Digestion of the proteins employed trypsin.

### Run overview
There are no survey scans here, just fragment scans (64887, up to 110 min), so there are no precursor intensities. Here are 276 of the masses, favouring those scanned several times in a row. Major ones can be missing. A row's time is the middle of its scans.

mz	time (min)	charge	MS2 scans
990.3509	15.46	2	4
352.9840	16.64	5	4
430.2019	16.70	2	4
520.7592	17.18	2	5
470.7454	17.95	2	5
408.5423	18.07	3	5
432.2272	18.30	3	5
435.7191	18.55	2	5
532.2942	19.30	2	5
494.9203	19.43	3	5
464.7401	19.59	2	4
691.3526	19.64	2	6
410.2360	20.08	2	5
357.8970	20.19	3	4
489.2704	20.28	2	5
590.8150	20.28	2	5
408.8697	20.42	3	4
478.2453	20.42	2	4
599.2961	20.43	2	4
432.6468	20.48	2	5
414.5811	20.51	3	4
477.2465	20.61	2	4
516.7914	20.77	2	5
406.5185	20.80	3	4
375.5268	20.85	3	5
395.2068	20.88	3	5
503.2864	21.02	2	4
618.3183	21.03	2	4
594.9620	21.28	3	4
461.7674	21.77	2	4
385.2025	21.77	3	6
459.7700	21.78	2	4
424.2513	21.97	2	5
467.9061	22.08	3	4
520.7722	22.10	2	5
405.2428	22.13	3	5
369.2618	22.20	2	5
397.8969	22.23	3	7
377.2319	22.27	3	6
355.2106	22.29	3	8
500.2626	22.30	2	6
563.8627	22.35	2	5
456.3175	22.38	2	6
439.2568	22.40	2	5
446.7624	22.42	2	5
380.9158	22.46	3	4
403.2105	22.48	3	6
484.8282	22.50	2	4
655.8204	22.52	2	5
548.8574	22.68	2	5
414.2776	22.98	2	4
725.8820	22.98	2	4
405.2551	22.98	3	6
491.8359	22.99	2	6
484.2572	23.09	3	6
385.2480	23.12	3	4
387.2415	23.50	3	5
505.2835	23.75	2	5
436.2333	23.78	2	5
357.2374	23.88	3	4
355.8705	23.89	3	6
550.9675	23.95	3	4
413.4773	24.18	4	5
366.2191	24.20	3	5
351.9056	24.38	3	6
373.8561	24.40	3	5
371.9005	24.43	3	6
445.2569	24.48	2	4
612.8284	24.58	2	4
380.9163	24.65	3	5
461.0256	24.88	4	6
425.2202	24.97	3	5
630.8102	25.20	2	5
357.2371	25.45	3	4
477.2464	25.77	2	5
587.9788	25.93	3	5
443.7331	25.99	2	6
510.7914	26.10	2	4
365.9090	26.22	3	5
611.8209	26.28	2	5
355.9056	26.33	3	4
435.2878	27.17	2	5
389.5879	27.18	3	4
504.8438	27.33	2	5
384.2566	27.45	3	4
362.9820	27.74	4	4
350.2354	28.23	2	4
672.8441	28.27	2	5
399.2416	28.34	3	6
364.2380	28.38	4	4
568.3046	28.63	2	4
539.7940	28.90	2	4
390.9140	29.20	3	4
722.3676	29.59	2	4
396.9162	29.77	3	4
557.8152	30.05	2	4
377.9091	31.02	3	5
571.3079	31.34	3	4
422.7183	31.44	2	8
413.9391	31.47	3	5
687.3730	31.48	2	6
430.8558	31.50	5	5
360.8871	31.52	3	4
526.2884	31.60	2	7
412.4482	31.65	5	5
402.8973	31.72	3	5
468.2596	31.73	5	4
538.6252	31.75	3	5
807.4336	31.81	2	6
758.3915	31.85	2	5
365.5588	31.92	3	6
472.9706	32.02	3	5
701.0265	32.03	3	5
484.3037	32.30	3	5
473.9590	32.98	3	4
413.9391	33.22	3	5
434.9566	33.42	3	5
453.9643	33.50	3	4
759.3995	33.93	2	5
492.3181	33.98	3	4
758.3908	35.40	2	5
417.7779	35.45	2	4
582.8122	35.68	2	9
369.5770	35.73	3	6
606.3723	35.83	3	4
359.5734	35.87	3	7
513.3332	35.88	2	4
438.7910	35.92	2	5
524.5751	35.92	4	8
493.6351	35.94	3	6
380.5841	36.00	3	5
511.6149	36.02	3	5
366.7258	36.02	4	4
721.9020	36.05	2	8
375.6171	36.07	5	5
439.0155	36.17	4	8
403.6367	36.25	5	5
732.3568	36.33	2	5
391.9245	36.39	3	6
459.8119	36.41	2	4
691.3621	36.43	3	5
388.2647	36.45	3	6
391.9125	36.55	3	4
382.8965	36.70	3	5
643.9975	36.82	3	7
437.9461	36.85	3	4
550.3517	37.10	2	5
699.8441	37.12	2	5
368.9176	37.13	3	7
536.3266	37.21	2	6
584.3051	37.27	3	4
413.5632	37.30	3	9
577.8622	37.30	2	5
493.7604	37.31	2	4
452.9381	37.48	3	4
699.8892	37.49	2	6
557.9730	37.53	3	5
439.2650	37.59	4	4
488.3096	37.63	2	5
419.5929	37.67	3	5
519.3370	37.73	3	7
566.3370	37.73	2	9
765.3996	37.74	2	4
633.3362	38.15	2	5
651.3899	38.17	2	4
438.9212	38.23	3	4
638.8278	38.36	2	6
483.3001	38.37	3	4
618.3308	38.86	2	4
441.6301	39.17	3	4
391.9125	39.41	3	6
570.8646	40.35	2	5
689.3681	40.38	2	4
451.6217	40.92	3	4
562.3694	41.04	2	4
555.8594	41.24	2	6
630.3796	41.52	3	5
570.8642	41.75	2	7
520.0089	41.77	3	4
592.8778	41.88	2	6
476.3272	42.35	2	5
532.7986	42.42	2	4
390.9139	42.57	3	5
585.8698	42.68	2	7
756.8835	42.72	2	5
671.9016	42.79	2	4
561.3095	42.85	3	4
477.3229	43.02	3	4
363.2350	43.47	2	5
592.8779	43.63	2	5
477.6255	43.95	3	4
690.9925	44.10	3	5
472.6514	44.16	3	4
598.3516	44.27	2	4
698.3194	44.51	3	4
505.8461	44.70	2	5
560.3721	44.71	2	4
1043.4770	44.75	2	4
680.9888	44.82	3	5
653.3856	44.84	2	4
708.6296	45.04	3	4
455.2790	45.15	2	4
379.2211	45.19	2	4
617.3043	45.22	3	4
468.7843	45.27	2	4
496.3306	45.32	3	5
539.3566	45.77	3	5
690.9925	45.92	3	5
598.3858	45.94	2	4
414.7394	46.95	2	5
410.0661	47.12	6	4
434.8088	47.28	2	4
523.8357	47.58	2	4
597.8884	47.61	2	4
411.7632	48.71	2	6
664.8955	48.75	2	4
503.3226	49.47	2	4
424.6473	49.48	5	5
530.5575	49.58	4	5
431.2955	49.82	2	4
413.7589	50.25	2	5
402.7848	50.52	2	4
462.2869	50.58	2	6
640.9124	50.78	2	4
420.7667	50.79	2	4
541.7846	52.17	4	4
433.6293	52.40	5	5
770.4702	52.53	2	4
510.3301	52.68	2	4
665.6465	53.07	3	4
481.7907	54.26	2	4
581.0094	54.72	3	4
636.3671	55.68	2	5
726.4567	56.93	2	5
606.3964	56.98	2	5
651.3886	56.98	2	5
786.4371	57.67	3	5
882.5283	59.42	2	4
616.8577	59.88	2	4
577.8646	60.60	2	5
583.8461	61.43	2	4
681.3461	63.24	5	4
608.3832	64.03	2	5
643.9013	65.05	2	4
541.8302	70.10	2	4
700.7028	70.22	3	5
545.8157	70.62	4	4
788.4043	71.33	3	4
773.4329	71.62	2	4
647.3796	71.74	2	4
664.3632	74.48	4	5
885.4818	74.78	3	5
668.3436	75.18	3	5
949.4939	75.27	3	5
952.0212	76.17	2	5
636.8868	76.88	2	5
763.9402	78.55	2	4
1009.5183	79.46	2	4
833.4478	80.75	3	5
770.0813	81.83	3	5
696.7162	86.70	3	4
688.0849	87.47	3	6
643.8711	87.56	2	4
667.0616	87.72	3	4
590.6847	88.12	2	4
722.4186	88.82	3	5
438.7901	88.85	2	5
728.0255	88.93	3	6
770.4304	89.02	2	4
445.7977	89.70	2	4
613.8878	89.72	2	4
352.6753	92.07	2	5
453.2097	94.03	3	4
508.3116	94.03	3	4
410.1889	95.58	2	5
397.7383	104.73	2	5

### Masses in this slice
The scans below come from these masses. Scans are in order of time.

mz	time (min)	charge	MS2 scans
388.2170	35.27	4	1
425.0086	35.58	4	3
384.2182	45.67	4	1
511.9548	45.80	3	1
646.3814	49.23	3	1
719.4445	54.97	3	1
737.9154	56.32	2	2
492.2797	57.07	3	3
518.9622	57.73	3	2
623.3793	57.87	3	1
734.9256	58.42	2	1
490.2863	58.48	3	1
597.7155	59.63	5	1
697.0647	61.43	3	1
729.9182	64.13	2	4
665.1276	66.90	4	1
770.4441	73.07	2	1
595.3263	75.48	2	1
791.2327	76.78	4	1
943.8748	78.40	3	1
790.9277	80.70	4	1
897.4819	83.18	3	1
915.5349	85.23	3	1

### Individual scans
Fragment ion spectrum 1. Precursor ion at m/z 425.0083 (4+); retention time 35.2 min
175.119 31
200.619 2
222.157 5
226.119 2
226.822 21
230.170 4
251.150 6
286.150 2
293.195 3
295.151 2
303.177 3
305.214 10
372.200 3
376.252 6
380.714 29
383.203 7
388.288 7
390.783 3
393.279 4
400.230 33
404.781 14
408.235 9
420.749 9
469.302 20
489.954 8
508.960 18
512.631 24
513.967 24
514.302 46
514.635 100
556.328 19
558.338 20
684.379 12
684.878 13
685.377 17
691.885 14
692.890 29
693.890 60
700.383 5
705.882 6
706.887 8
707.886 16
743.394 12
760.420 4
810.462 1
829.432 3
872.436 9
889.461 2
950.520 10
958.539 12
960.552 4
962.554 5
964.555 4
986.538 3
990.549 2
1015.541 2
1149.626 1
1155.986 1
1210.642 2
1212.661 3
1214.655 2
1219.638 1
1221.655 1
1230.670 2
Peak labels: y1 175.119, y2 303.177, y3 400.230, y3 2+ 200.619, y4 556.328, y6 760.420, y6 2+ 380.714, y7 889.461, b1 376.252, b2 2+ 404.781, b3 2+ 469.302, y2-NH3 286.150, y3-NH3 383.203, y6-NH3 743.394, y6-NH3 2+ 372.200, y7-NH3 872.436, precursor-NH3 4+ 420.749, intact tag 305.214
Call: (+304.21)-AK(+304.21)EFGRPQR
Estimated confidence: 99%

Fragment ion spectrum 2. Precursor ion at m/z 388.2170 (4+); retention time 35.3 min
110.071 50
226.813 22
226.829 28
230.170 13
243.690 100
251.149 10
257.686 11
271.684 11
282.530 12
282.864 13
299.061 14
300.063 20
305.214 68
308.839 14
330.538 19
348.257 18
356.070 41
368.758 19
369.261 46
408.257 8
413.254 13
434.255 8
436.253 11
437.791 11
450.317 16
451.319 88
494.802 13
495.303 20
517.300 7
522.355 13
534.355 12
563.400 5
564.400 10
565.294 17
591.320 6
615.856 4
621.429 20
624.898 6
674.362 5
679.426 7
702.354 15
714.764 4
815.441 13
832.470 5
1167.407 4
Peak labels: y1 451.319, b1 436.253, b2 565.294, b3 702.354, b4 815.441, y2-CH4SO 534.355, a1 408.257, a3 674.362, immonium H 110.071, intact tag 305.214
Call: (+304.21)-MEHLHM(+15.99)K(+304.21)
Estimated confidence: 99%

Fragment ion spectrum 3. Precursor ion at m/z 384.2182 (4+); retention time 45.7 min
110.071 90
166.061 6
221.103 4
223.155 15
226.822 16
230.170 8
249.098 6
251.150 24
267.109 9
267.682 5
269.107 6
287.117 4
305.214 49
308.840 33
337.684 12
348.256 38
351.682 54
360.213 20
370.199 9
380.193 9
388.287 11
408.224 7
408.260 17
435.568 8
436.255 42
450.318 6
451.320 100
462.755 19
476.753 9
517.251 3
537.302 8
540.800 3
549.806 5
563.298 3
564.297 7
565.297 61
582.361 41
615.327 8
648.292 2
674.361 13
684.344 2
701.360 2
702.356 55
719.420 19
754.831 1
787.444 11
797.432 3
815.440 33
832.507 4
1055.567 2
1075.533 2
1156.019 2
Against scan 2, this peptide measures about 16.00 Da lighter. The peaks in common include scan 2's b1, b2, b3, b4 and y1.
Peak labels: y1 451.320, y2 582.361, y3 719.420, y3 2+ 360.213, y4 832.507, y6 2+ 549.806, b1 436.255, b2 565.297, b3 702.356, b3 2+ 351.682, b4 815.440, b4 2+ 408.224, b5 2+ 476.753, y6-H2O 2+ 540.800, b3-H2O 684.344, b4-H2O 797.432, a1 408.260, a2 537.302, a3 674.361, a4 787.444, internal HL-CO 223.155, internal EH-H2O 249.098, internal HL 251.150, internal EH 267.109, internal HM 269.107, internal EHL 380.193, internal EHLH 517.251, immonium H 110.071, intact tag 305.214
Call: (+304.21)-MEHLHMK(+304.21)
Estimated confidence: 99%

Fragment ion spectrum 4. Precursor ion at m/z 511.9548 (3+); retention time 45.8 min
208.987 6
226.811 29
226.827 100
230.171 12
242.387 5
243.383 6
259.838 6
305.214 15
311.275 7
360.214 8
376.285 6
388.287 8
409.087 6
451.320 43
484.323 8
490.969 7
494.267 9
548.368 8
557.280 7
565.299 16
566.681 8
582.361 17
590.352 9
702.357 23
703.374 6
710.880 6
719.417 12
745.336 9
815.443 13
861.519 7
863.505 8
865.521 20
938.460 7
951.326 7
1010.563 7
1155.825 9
Same neutral mass as scan 3, at another charge and at about the same time. Recurring here: that scan's b2, b3, b4, y1, y2, y3 and y3 2+.
Peak labels: y1 451.320, y2 582.361, y3 719.417, y3 2+ 360.214, b2 565.299, b3 702.357, b4 815.443, intact tag 305.214
Call: (+304.21)-MEHLHMK(+304.21)
Estimated confidence: 99%

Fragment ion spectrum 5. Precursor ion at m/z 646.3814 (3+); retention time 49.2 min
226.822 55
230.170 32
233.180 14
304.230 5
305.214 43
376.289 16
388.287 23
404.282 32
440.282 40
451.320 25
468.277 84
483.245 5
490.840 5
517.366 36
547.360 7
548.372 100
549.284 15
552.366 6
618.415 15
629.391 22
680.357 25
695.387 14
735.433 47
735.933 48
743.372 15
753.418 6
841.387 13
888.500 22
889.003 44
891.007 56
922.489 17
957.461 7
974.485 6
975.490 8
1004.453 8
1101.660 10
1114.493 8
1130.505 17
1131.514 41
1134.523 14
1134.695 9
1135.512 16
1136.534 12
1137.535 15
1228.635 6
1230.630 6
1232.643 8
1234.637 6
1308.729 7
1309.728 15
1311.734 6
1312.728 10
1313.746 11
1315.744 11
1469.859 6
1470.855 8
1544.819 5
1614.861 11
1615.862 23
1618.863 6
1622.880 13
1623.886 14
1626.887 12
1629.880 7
Peak labels: y1 451.320, y2 548.372, y3 2+ 490.840, y5 2+ 629.391, y7 1469.859, y7 2+ 735.433, b1 468.277, b3 680.357, b5 957.461, b6 2+ 695.387, a1 440.282, internal PDYNK(+304.21) 922.489, intact tag 305.214, y7 2+ M+1 735.933, y7 M+1 1470.855
Call: (+304.21)-YPDYNK(+304.21)PK(+304.21)
Estimated confidence: 99%

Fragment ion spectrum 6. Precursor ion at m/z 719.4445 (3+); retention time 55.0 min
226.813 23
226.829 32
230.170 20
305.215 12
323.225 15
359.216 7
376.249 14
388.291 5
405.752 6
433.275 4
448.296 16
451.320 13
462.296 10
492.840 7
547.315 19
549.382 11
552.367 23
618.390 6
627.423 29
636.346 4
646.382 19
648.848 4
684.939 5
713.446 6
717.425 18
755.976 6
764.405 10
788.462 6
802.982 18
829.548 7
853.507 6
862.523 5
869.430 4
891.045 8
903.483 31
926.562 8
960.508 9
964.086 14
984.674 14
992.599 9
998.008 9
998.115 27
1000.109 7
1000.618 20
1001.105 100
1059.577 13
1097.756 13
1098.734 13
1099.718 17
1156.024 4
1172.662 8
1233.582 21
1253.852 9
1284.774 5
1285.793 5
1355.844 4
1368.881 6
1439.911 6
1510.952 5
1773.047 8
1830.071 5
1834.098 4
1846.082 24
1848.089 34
Peak labels: y1 451.320, y2 552.367, y3 984.674, y3 2+ 492.840, y4 1097.756, y4 2+ 549.382, y6 1253.852, y6 2+ 627.423, y7 1368.881, y7 2+ 684.939, y8 1439.911, y9 1510.952, y9 2+ 755.976, y11 2+ 862.523, y12 2+ 891.045, b1 376.249, b2 433.275, b3 547.315, b4 646.382, b5 717.425, b6 788.462, b7 903.483, b8 960.508, b9 1059.577, b10 1172.662, b11 2+ 802.982, b12 2+ 853.507, a4 618.390, precursor-H2O 3+ 713.446, intact tag 305.215
Call: (+304.21)-AGNVAADGVIK(+304.21)TK(+304.21)
Estimated confidence: 99%

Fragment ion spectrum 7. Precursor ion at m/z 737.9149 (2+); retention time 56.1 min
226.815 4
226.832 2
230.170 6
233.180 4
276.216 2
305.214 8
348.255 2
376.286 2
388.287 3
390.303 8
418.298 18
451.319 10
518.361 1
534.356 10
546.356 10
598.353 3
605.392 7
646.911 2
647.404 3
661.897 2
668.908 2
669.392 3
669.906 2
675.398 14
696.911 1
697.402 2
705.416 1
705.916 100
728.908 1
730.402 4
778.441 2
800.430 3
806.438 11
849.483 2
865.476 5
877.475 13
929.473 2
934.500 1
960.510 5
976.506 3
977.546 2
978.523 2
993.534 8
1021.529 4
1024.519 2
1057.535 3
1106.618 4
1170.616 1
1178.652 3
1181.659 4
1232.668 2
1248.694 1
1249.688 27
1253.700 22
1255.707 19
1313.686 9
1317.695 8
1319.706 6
Peak labels: y1 451.319, y2 598.353, y3 669.392, y4 800.430, y5 929.473, y6 1057.535, b1 418.298, b2 546.356, b3 675.398, b4 806.438, b5 877.475, b6 1024.519, y2-CH4SO 534.356, y3-CH4SO 605.392, y5-CH4SO 865.476, y6-CH4SO 993.534, b6-CH4SO 960.510, a1 390.303, a2 518.361, a3 647.404, a4 778.441, a5 849.483, precursor-CH4SO 2+ 705.916, precursor-H2O 2+ 728.908, intact tag 305.214
Call: (+304.21)-LQEMAM(+15.99)K(+304.21)
Estimated confidence: 99%

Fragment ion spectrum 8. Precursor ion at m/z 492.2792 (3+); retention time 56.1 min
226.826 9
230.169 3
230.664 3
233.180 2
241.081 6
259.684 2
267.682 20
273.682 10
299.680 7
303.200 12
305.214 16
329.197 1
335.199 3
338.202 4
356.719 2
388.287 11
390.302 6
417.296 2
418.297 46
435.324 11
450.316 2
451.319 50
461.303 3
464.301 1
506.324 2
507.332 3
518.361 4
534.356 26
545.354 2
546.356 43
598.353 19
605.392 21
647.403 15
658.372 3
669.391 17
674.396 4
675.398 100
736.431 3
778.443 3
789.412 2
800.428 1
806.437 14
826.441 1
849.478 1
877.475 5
Same neutral mass as scan 7, in a different charge state and at about the same time. Recurring here: scan 7's b2, b3, b4, b5, y1, y2, y3 and y4.
Peak labels: y1 451.319, y2 598.353, y2 2+ 299.680, y3 669.391, y3 2+ 335.199, y4 800.428, b1 418.297, b2 546.356, b3 675.398, b4 806.437, b5 877.475, y2-CH4SO 534.356, y2-CH4SO 2+ 267.682, y3-CH4SO 605.392, y3-CH4SO 2+ 303.200, y4-CH4SO 736.431, b3-NH3 658.372, b4-NH3 789.412, a1 390.302, a2 518.361, a3 647.403, a4 778.443, a5 849.478, intact tag 305.214
Call: (+304.21)-LQEMAM(+15.99)K(+304.21)
Estimated confidence: 99%

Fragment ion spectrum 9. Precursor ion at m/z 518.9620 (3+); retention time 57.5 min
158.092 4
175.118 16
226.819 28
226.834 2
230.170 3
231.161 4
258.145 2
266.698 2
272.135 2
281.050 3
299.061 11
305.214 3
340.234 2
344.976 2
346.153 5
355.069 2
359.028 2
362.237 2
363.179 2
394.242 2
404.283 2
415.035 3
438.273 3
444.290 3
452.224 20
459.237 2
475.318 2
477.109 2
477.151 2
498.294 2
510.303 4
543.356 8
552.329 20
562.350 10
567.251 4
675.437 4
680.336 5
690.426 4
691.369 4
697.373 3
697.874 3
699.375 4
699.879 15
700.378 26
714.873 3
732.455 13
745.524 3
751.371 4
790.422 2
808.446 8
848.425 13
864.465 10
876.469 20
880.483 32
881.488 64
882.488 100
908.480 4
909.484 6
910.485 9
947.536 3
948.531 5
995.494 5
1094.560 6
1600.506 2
Peak labels: y1 175.118, y3 452.224, y4 567.251, y5 680.336, y6 751.371, y7 848.425, y8 995.494, y9 1094.560, b1 2+ 231.161, b5 2+ 438.273, b7 2+ 552.329, y1-NH3 158.092, y2-NH3 272.135, b2-NH3 543.356, b3-NH3 690.426, b4-NH3 2+ 394.242, intact tag 305.214
Call: (+304.21)-RVFPAIDYNR
Estimated confidence: 99%
Probably mixed in: (+304.21)-GLSLGMR (2+), giving y3 363.179, b2 475.318, b3 562.350, b4 675.437, b5 732.455

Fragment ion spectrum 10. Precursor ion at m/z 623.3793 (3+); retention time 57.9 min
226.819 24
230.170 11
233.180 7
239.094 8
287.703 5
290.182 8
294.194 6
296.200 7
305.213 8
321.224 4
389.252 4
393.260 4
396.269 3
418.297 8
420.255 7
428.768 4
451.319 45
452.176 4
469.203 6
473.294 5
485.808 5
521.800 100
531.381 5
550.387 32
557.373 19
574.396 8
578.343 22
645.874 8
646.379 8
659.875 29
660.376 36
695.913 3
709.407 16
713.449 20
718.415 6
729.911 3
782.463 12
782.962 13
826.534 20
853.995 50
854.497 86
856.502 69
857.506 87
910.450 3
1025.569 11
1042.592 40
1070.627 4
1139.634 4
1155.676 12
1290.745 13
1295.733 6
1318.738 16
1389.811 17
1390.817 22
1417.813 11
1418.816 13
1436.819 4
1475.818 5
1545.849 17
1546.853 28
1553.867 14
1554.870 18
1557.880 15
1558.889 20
Peak labels: y1 451.319, y2 550.387, y3 713.449, y4 826.534, b1 418.297, b2 574.396, b2 2+ 287.703, b5 2+ 428.768, b7 1042.592, b7 2+ 521.800, b8 1155.676, b8 2+ 578.343, b9 1318.738, b9 2+ 659.875, b10 1417.813, b10 2+ 709.407, b2-NH3 557.373, b5-NH3 2+ 420.255, b7-NH3 1025.569, a9 1290.745, a10 1389.811, internal PQGAD 469.203, intact tag 305.213, b9 2+ M+1 660.376, a10 M+1 1390.817, b10 M+1 1418.816
Call: (+304.21)-LRPQGADIYVK(+304.21)
Estimated confidence: 99%

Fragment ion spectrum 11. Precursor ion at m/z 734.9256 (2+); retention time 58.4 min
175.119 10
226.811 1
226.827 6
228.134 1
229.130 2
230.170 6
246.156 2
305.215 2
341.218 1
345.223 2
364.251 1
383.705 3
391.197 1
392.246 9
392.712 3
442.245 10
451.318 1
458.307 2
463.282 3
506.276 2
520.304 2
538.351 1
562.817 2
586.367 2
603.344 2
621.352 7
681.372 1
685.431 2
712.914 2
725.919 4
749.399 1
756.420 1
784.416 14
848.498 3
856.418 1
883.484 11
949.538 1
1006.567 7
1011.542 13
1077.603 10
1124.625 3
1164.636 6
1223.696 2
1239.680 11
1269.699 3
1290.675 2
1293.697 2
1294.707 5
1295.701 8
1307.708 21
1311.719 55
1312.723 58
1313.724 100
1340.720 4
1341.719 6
Peak labels: y1 175.119, y2 246.156, y3 345.223, y4 458.307, y5 586.367, y6 685.431, y7 848.498, y8 949.538, y9 1006.567, y10 1077.603, b1 392.246, b2 463.282, b3 520.304, b4 621.352, b5 784.416, b6 883.484, b7 1011.542, b8 1124.625, b9 1223.696, y2-NH3 229.130, b4-H2O 603.344, a1 364.251, a5 756.420, precursor-H2O 2+ 725.919, internal VQI 341.218, internal YVQ 391.197, intact tag 305.215
Call: (+304.21)-SAGTYVQIVAR
Estimated confidence: 99%

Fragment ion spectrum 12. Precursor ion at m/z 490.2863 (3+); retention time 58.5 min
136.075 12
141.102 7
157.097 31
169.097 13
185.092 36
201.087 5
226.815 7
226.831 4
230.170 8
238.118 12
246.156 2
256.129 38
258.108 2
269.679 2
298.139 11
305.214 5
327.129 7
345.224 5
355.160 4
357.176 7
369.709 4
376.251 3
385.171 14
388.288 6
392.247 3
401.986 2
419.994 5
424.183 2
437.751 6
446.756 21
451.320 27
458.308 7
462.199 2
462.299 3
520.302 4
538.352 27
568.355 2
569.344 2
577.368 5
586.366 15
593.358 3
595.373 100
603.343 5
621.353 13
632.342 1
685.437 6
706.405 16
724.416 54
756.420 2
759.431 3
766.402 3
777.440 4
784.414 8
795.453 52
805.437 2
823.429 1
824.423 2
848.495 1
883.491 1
The same neutral mass as scan 11, in a different charge state and at about the same time. Shared peaks include scan 11's b5, b6, y2, y3, y4, y5, y6 and y7.
Peak labels: y2 246.156, y3 345.224, y4 458.308, y5 586.366, y6 685.437, y7 848.495, b1 392.247, b3 520.302, b4 621.353, b5 784.414, b6 883.491, y5-NH3 569.344, b4-H2O 603.343, b5-H2O 766.402, a4 593.358, a5 756.420, immonium Y 136.075, intact tag 305.214
Call: (+304.21)-SAGTYVQIVAR
Estimated confidence: 90%

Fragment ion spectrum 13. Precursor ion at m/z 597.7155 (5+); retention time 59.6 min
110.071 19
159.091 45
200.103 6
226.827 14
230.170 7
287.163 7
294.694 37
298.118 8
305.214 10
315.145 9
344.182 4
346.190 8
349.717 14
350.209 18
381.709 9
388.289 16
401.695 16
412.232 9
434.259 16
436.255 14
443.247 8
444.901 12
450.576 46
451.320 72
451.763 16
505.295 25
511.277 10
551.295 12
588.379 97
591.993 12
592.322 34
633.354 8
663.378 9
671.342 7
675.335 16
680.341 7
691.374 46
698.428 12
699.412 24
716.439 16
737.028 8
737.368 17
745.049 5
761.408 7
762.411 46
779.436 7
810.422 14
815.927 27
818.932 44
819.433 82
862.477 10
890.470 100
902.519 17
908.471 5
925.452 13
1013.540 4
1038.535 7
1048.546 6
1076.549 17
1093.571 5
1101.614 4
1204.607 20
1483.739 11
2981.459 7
Peak labels: no ion series assigned
Call: unassigned

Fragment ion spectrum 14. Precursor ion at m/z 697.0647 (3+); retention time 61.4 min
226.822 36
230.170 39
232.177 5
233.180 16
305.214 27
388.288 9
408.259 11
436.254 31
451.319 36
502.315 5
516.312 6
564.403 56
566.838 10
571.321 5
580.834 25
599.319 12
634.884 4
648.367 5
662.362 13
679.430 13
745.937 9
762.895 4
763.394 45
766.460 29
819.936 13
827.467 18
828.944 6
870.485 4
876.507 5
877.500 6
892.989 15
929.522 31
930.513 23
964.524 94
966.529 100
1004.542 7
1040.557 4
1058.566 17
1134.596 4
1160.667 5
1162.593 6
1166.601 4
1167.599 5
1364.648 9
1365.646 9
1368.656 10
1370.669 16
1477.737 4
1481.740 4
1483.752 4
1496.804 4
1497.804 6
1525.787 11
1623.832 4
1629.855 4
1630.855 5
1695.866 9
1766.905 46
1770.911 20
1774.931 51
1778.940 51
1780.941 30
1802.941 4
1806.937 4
Peak labels: y1 451.319, y2 564.403, y3 679.430, y4 766.460, y5 929.522, y6 1058.566, y7 2+ 745.937, y8 2+ 827.467, b1 436.254, b2 599.319, b3 2+ 516.312, b4 1160.667, b4 2+ 580.834, b5 2+ 662.362, b7 1525.787, b7 2+ 763.394, b8 2+ 819.936, y6-H2O 1040.557, a1 408.259, a2 571.321, intact tag 305.214
Call: (+304.21)-MYK(+304.21)EYSDLK(+304.21)
Estimated confidence: 99%

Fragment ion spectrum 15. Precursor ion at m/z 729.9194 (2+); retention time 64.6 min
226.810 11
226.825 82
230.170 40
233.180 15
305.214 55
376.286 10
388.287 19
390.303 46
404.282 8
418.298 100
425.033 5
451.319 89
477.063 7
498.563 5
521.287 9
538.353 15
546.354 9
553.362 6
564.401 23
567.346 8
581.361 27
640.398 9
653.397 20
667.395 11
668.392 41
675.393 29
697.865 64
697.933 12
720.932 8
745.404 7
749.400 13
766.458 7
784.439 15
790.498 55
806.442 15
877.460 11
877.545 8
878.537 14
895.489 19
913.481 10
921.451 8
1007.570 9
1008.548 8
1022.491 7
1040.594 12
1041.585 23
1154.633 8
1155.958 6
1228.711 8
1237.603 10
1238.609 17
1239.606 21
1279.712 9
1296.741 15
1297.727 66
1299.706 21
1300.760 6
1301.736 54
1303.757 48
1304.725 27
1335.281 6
Relative to scan 7, this peptide measures about 15.99 Da lighter. The peaks in common include scan 7's b1, b2, b3, b4, b5 and y1. Moved by the same mass: scan 7's y3 to 653.397, y4 to 784.439, y5 to 913.481.
Peak labels: y1 451.319, y3 653.397, y4 784.439, y5 913.481, b1 418.298, b2 546.354, b3 675.393, b4 806.442, b5 877.460, a1 390.303, intact tag 305.214
Call: (+304.21)-LQEMAMK(+304.21)
Estimated confidence: 99%

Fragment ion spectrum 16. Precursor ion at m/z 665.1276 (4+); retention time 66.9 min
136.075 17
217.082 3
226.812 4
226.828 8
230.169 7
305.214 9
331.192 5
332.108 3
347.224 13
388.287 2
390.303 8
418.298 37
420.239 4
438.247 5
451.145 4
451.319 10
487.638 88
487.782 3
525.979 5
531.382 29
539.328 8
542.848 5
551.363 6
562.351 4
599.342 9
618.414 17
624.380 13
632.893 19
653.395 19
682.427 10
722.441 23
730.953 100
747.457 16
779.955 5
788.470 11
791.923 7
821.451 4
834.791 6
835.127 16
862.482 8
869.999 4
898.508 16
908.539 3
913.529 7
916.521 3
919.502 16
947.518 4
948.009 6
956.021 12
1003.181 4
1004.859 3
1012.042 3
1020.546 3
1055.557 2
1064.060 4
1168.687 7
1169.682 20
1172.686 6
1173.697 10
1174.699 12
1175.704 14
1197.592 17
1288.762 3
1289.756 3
Peak labels: y7 2+ 551.363, y8 2+ 632.893, y9 2+ 682.427, y10 2+ 730.953, y10 3+ 487.638, y11 2+ 788.470, y11 3+ 525.979, y12 2+ 869.999, y13 2+ 898.508, y13 3+ 599.342, y14 2+ 956.021, y15 2+ 1020.546, y16 2+ 1064.060, b1 418.298, b2 531.382, b3 618.414, b4 747.457, b5 862.482, b6 919.502, b8 1197.592, y7-NH3 2+ 542.848, y8-NH3 2+ 624.380, y10-NH3 2+ 722.441, y11-NH3 2+ 779.955, y14-NH3 2+ 947.518, a1 390.303, internal SE 217.082, internal SEN(+0.98) 332.108, internal N(+0.98)GYD 451.145, immonium Y 136.075, intact tag 305.214
Call: (+304.21)-LLSEN(+0.98)GYDPVYGARPLK(+304.21)R
Estimated confidence: 99%

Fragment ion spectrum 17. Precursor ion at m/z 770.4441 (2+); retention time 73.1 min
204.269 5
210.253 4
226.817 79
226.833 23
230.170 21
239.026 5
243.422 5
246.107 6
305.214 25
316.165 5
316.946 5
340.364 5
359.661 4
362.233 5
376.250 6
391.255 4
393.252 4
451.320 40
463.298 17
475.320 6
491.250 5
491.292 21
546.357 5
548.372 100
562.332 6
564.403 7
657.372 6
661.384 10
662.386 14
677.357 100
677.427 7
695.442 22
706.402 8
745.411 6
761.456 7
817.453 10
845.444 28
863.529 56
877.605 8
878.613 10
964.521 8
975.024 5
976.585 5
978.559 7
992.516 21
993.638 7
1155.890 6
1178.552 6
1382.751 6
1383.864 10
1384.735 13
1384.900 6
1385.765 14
Peak labels: y1 451.320, y2 548.372, y3 695.442, y5 863.529, y6 978.559, b1 491.292, b2 562.332, b3 677.357, b5 845.444, b6 992.516, y3-H2O 677.427, a1 463.298, a5 817.453, a6 964.521, internal PAF 316.165, intact tag 305.214
Call: (+304.21)-WADPAFPK(+304.21)
Estimated confidence: 99%

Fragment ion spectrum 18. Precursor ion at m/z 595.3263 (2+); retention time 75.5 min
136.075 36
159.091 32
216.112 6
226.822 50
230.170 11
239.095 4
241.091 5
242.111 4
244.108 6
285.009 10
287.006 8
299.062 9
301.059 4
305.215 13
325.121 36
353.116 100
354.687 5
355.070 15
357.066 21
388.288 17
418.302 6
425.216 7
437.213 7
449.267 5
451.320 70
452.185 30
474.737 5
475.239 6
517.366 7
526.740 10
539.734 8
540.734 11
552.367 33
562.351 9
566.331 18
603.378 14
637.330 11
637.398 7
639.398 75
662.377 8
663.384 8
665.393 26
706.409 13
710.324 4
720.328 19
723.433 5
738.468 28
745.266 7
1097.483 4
Peak labels: y1 451.320, y2 552.367, y3 639.398, y4 738.468, b2 353.116, b3 452.185, a2 325.121, immonium Y 136.075, intact tag 305.215
Call: (+42.01)-M(+15.99)YVVSTK(+304.21)
Estimated confidence: 99%

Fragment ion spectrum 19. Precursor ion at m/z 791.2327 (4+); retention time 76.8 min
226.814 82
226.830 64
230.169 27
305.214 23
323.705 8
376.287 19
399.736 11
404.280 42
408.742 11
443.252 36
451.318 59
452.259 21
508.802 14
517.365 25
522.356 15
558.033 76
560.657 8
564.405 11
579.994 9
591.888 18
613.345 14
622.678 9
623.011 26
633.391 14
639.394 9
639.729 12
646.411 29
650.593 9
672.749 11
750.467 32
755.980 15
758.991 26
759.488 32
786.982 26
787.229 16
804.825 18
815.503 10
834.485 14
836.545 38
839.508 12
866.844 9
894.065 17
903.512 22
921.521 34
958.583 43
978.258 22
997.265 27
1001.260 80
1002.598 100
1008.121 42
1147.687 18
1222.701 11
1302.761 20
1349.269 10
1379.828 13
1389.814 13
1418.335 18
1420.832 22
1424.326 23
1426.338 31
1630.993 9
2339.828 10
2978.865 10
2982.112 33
Peak labels: y1 451.318, y2 564.405, y4 750.467, y5 2+ 591.888, y7 2+ 836.545, y7 3+ 558.033, y8 2+ 894.065, y9 2+ 958.583, y9 3+ 639.394, y10 2+ 1008.121, y15 3+ 839.508, y17 2+ 1379.828, b1 404.280, b2 517.365, b3 646.411, b5 834.485, b6 921.521, b8 1147.687, b14 3+ 804.825, b16 3+ 866.844, b6-H2O 903.512, a1 376.287, precursor-NH3 4+ 786.982, intact tag 305.214, y9 3+ M+1 639.729, precursor-NH3 4+ M+1 787.229
Call: (+304.21)-VLESTSLIVEDGK(+304.21)K(+304.21)GEIK(+304.21)
Estimated confidence: 99%

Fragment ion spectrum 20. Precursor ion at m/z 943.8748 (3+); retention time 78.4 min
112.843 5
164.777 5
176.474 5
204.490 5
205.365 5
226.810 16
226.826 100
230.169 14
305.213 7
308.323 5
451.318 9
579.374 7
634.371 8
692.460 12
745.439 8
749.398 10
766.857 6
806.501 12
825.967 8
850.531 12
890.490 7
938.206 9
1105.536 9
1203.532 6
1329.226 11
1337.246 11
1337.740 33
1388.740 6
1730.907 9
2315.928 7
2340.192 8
Peak labels: y1 451.318, y2 579.374, y3 692.460, y5 850.531, y9 2+ 806.501, b3 634.371, b4 749.398, b8 1105.536, b10 2+ 825.967, b11 2+ 890.490, precursor-NH3 3+ 938.206, intact tag 305.213
Call: (+304.21)-SLEDNGNAIK(+304.21)ESISALQK(+304.21)
Estimated confidence: 99%

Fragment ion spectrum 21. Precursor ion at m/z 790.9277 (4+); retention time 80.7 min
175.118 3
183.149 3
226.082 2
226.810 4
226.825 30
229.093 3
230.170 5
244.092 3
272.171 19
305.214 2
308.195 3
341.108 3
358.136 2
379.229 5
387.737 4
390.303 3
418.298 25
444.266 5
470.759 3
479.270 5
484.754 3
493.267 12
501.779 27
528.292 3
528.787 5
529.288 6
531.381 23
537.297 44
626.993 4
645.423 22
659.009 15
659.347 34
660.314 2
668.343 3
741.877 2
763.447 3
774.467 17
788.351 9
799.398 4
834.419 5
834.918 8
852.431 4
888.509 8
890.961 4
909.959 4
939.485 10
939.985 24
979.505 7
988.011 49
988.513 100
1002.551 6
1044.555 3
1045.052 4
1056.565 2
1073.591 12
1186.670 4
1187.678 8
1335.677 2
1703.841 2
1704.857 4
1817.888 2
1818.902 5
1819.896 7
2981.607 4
Peak labels: y1 175.118, y2 272.171, y7 788.351, y9 1335.677, y9 2+ 668.343, y10 2+ 741.877, y12 2+ 834.419, y13 2+ 890.961, y14 2+ 939.485, y15 2+ 988.011, y15 3+ 659.009, y16 2+ 1044.555, b1 418.298, b2 531.381, b3 645.423, b4 774.467, b5 888.509, b6 1002.551, b7 1073.591, b8 1186.670, y15-NH3 2+ 979.505, b7-NH3 1056.565, a1 390.303, internal NE-H2O 226.082, internal NN 229.093, internal NE 244.092, internal LPP 308.195, internal NEN 358.136, intact tag 305.214, y15 3+ M+1 659.347, y12 2+ M+1 834.918, y15 2+ M+1 988.513, y16 2+ M+1 1045.052
Call: (+304.21)-LLNENNALPPLANFK(+304.21)DESGNEPR
Estimated confidence: 99%

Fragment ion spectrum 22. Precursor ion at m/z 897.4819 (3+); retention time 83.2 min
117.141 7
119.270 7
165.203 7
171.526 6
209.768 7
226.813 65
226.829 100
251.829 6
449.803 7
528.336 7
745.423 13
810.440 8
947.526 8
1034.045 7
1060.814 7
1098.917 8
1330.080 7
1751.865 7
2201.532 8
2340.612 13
Peak labels: no ion series assigned
Call: unknown

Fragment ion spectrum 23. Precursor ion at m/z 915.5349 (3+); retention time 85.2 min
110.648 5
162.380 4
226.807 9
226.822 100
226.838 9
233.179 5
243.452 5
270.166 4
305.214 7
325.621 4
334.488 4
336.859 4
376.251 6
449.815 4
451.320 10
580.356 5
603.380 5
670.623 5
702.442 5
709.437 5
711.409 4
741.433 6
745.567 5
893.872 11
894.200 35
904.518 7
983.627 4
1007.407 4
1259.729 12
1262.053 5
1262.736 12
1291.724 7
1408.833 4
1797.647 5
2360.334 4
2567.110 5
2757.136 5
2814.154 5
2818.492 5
Peak labels: y1 451.320, y2 580.356, y3 711.409, y8 1262.736, b1 376.251, b3 603.380, b4 702.442, b8 2+ 741.433, precursor-CH4SO 3+ 893.872, intact tag 305.214, precursor-CH4SO 3+ M+1 894.200
Call: (+304.21)-ANLVAEM(+15.99)K(+304.21)PLDILMEK(+304.21) selected as M+1
Estimated confidence: 85%

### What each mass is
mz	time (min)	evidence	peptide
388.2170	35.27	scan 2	(+304.21)-MEHLHM(+15.99)K(+304.21)
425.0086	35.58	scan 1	(+304.21)-AK(+304.21)EFGRPQR
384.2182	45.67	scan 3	(+304.21)-MEHLHMK(+304.21)
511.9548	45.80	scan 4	(+304.21)-MEHLHMK(+304.21)
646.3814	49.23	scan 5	(+304.21)-YPDYNK(+304.21)PK(+304.21)
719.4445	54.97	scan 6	(+304.21)-AGNVAADGVIK(+304.21)TK(+304.21)
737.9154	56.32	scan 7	(+304.21)-LQEMAM(+15.99)K(+304.21)
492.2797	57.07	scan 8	(+304.21)-LQEMAM(+15.99)K(+304.21)
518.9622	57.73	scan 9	(+304.21)-RVFPAIDYNR
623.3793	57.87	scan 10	(+304.21)-LRPQGADIYVK(+304.21)
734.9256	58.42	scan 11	(+304.21)-SAGTYVQIVAR
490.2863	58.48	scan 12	(+304.21)-SAGTYVQIVAR
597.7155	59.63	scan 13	not assigned
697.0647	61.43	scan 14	(+304.21)-MYK(+304.21)EYSDLK(+304.21)
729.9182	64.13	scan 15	(+304.21)-LQEMAMK(+304.21)
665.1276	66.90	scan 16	(+304.21)-LLSEN(+0.98)GYDPVYGARPLK(+304.21)R
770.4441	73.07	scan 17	(+304.21)-WADPAFPK(+304.21)
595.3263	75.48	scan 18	(+42.01)-M(+15.99)YVVSTK(+304.21)
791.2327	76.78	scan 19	(+304.21)-VLESTSLIVEDGK(+304.21)K(+304.21)GEIK(+304.21)
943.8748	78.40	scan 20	(+304.21)-SLEDNGNAIK(+304.21)ESISALQK(+304.21)
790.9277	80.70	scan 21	(+304.21)-LLNENNALPPLANFK(+304.21)DESGNEPR
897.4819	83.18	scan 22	not assigned
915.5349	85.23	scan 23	(+304.21)-ANLVAEM(+15.99)K(+304.21)PLDILMEK(+304.21) selected as M+1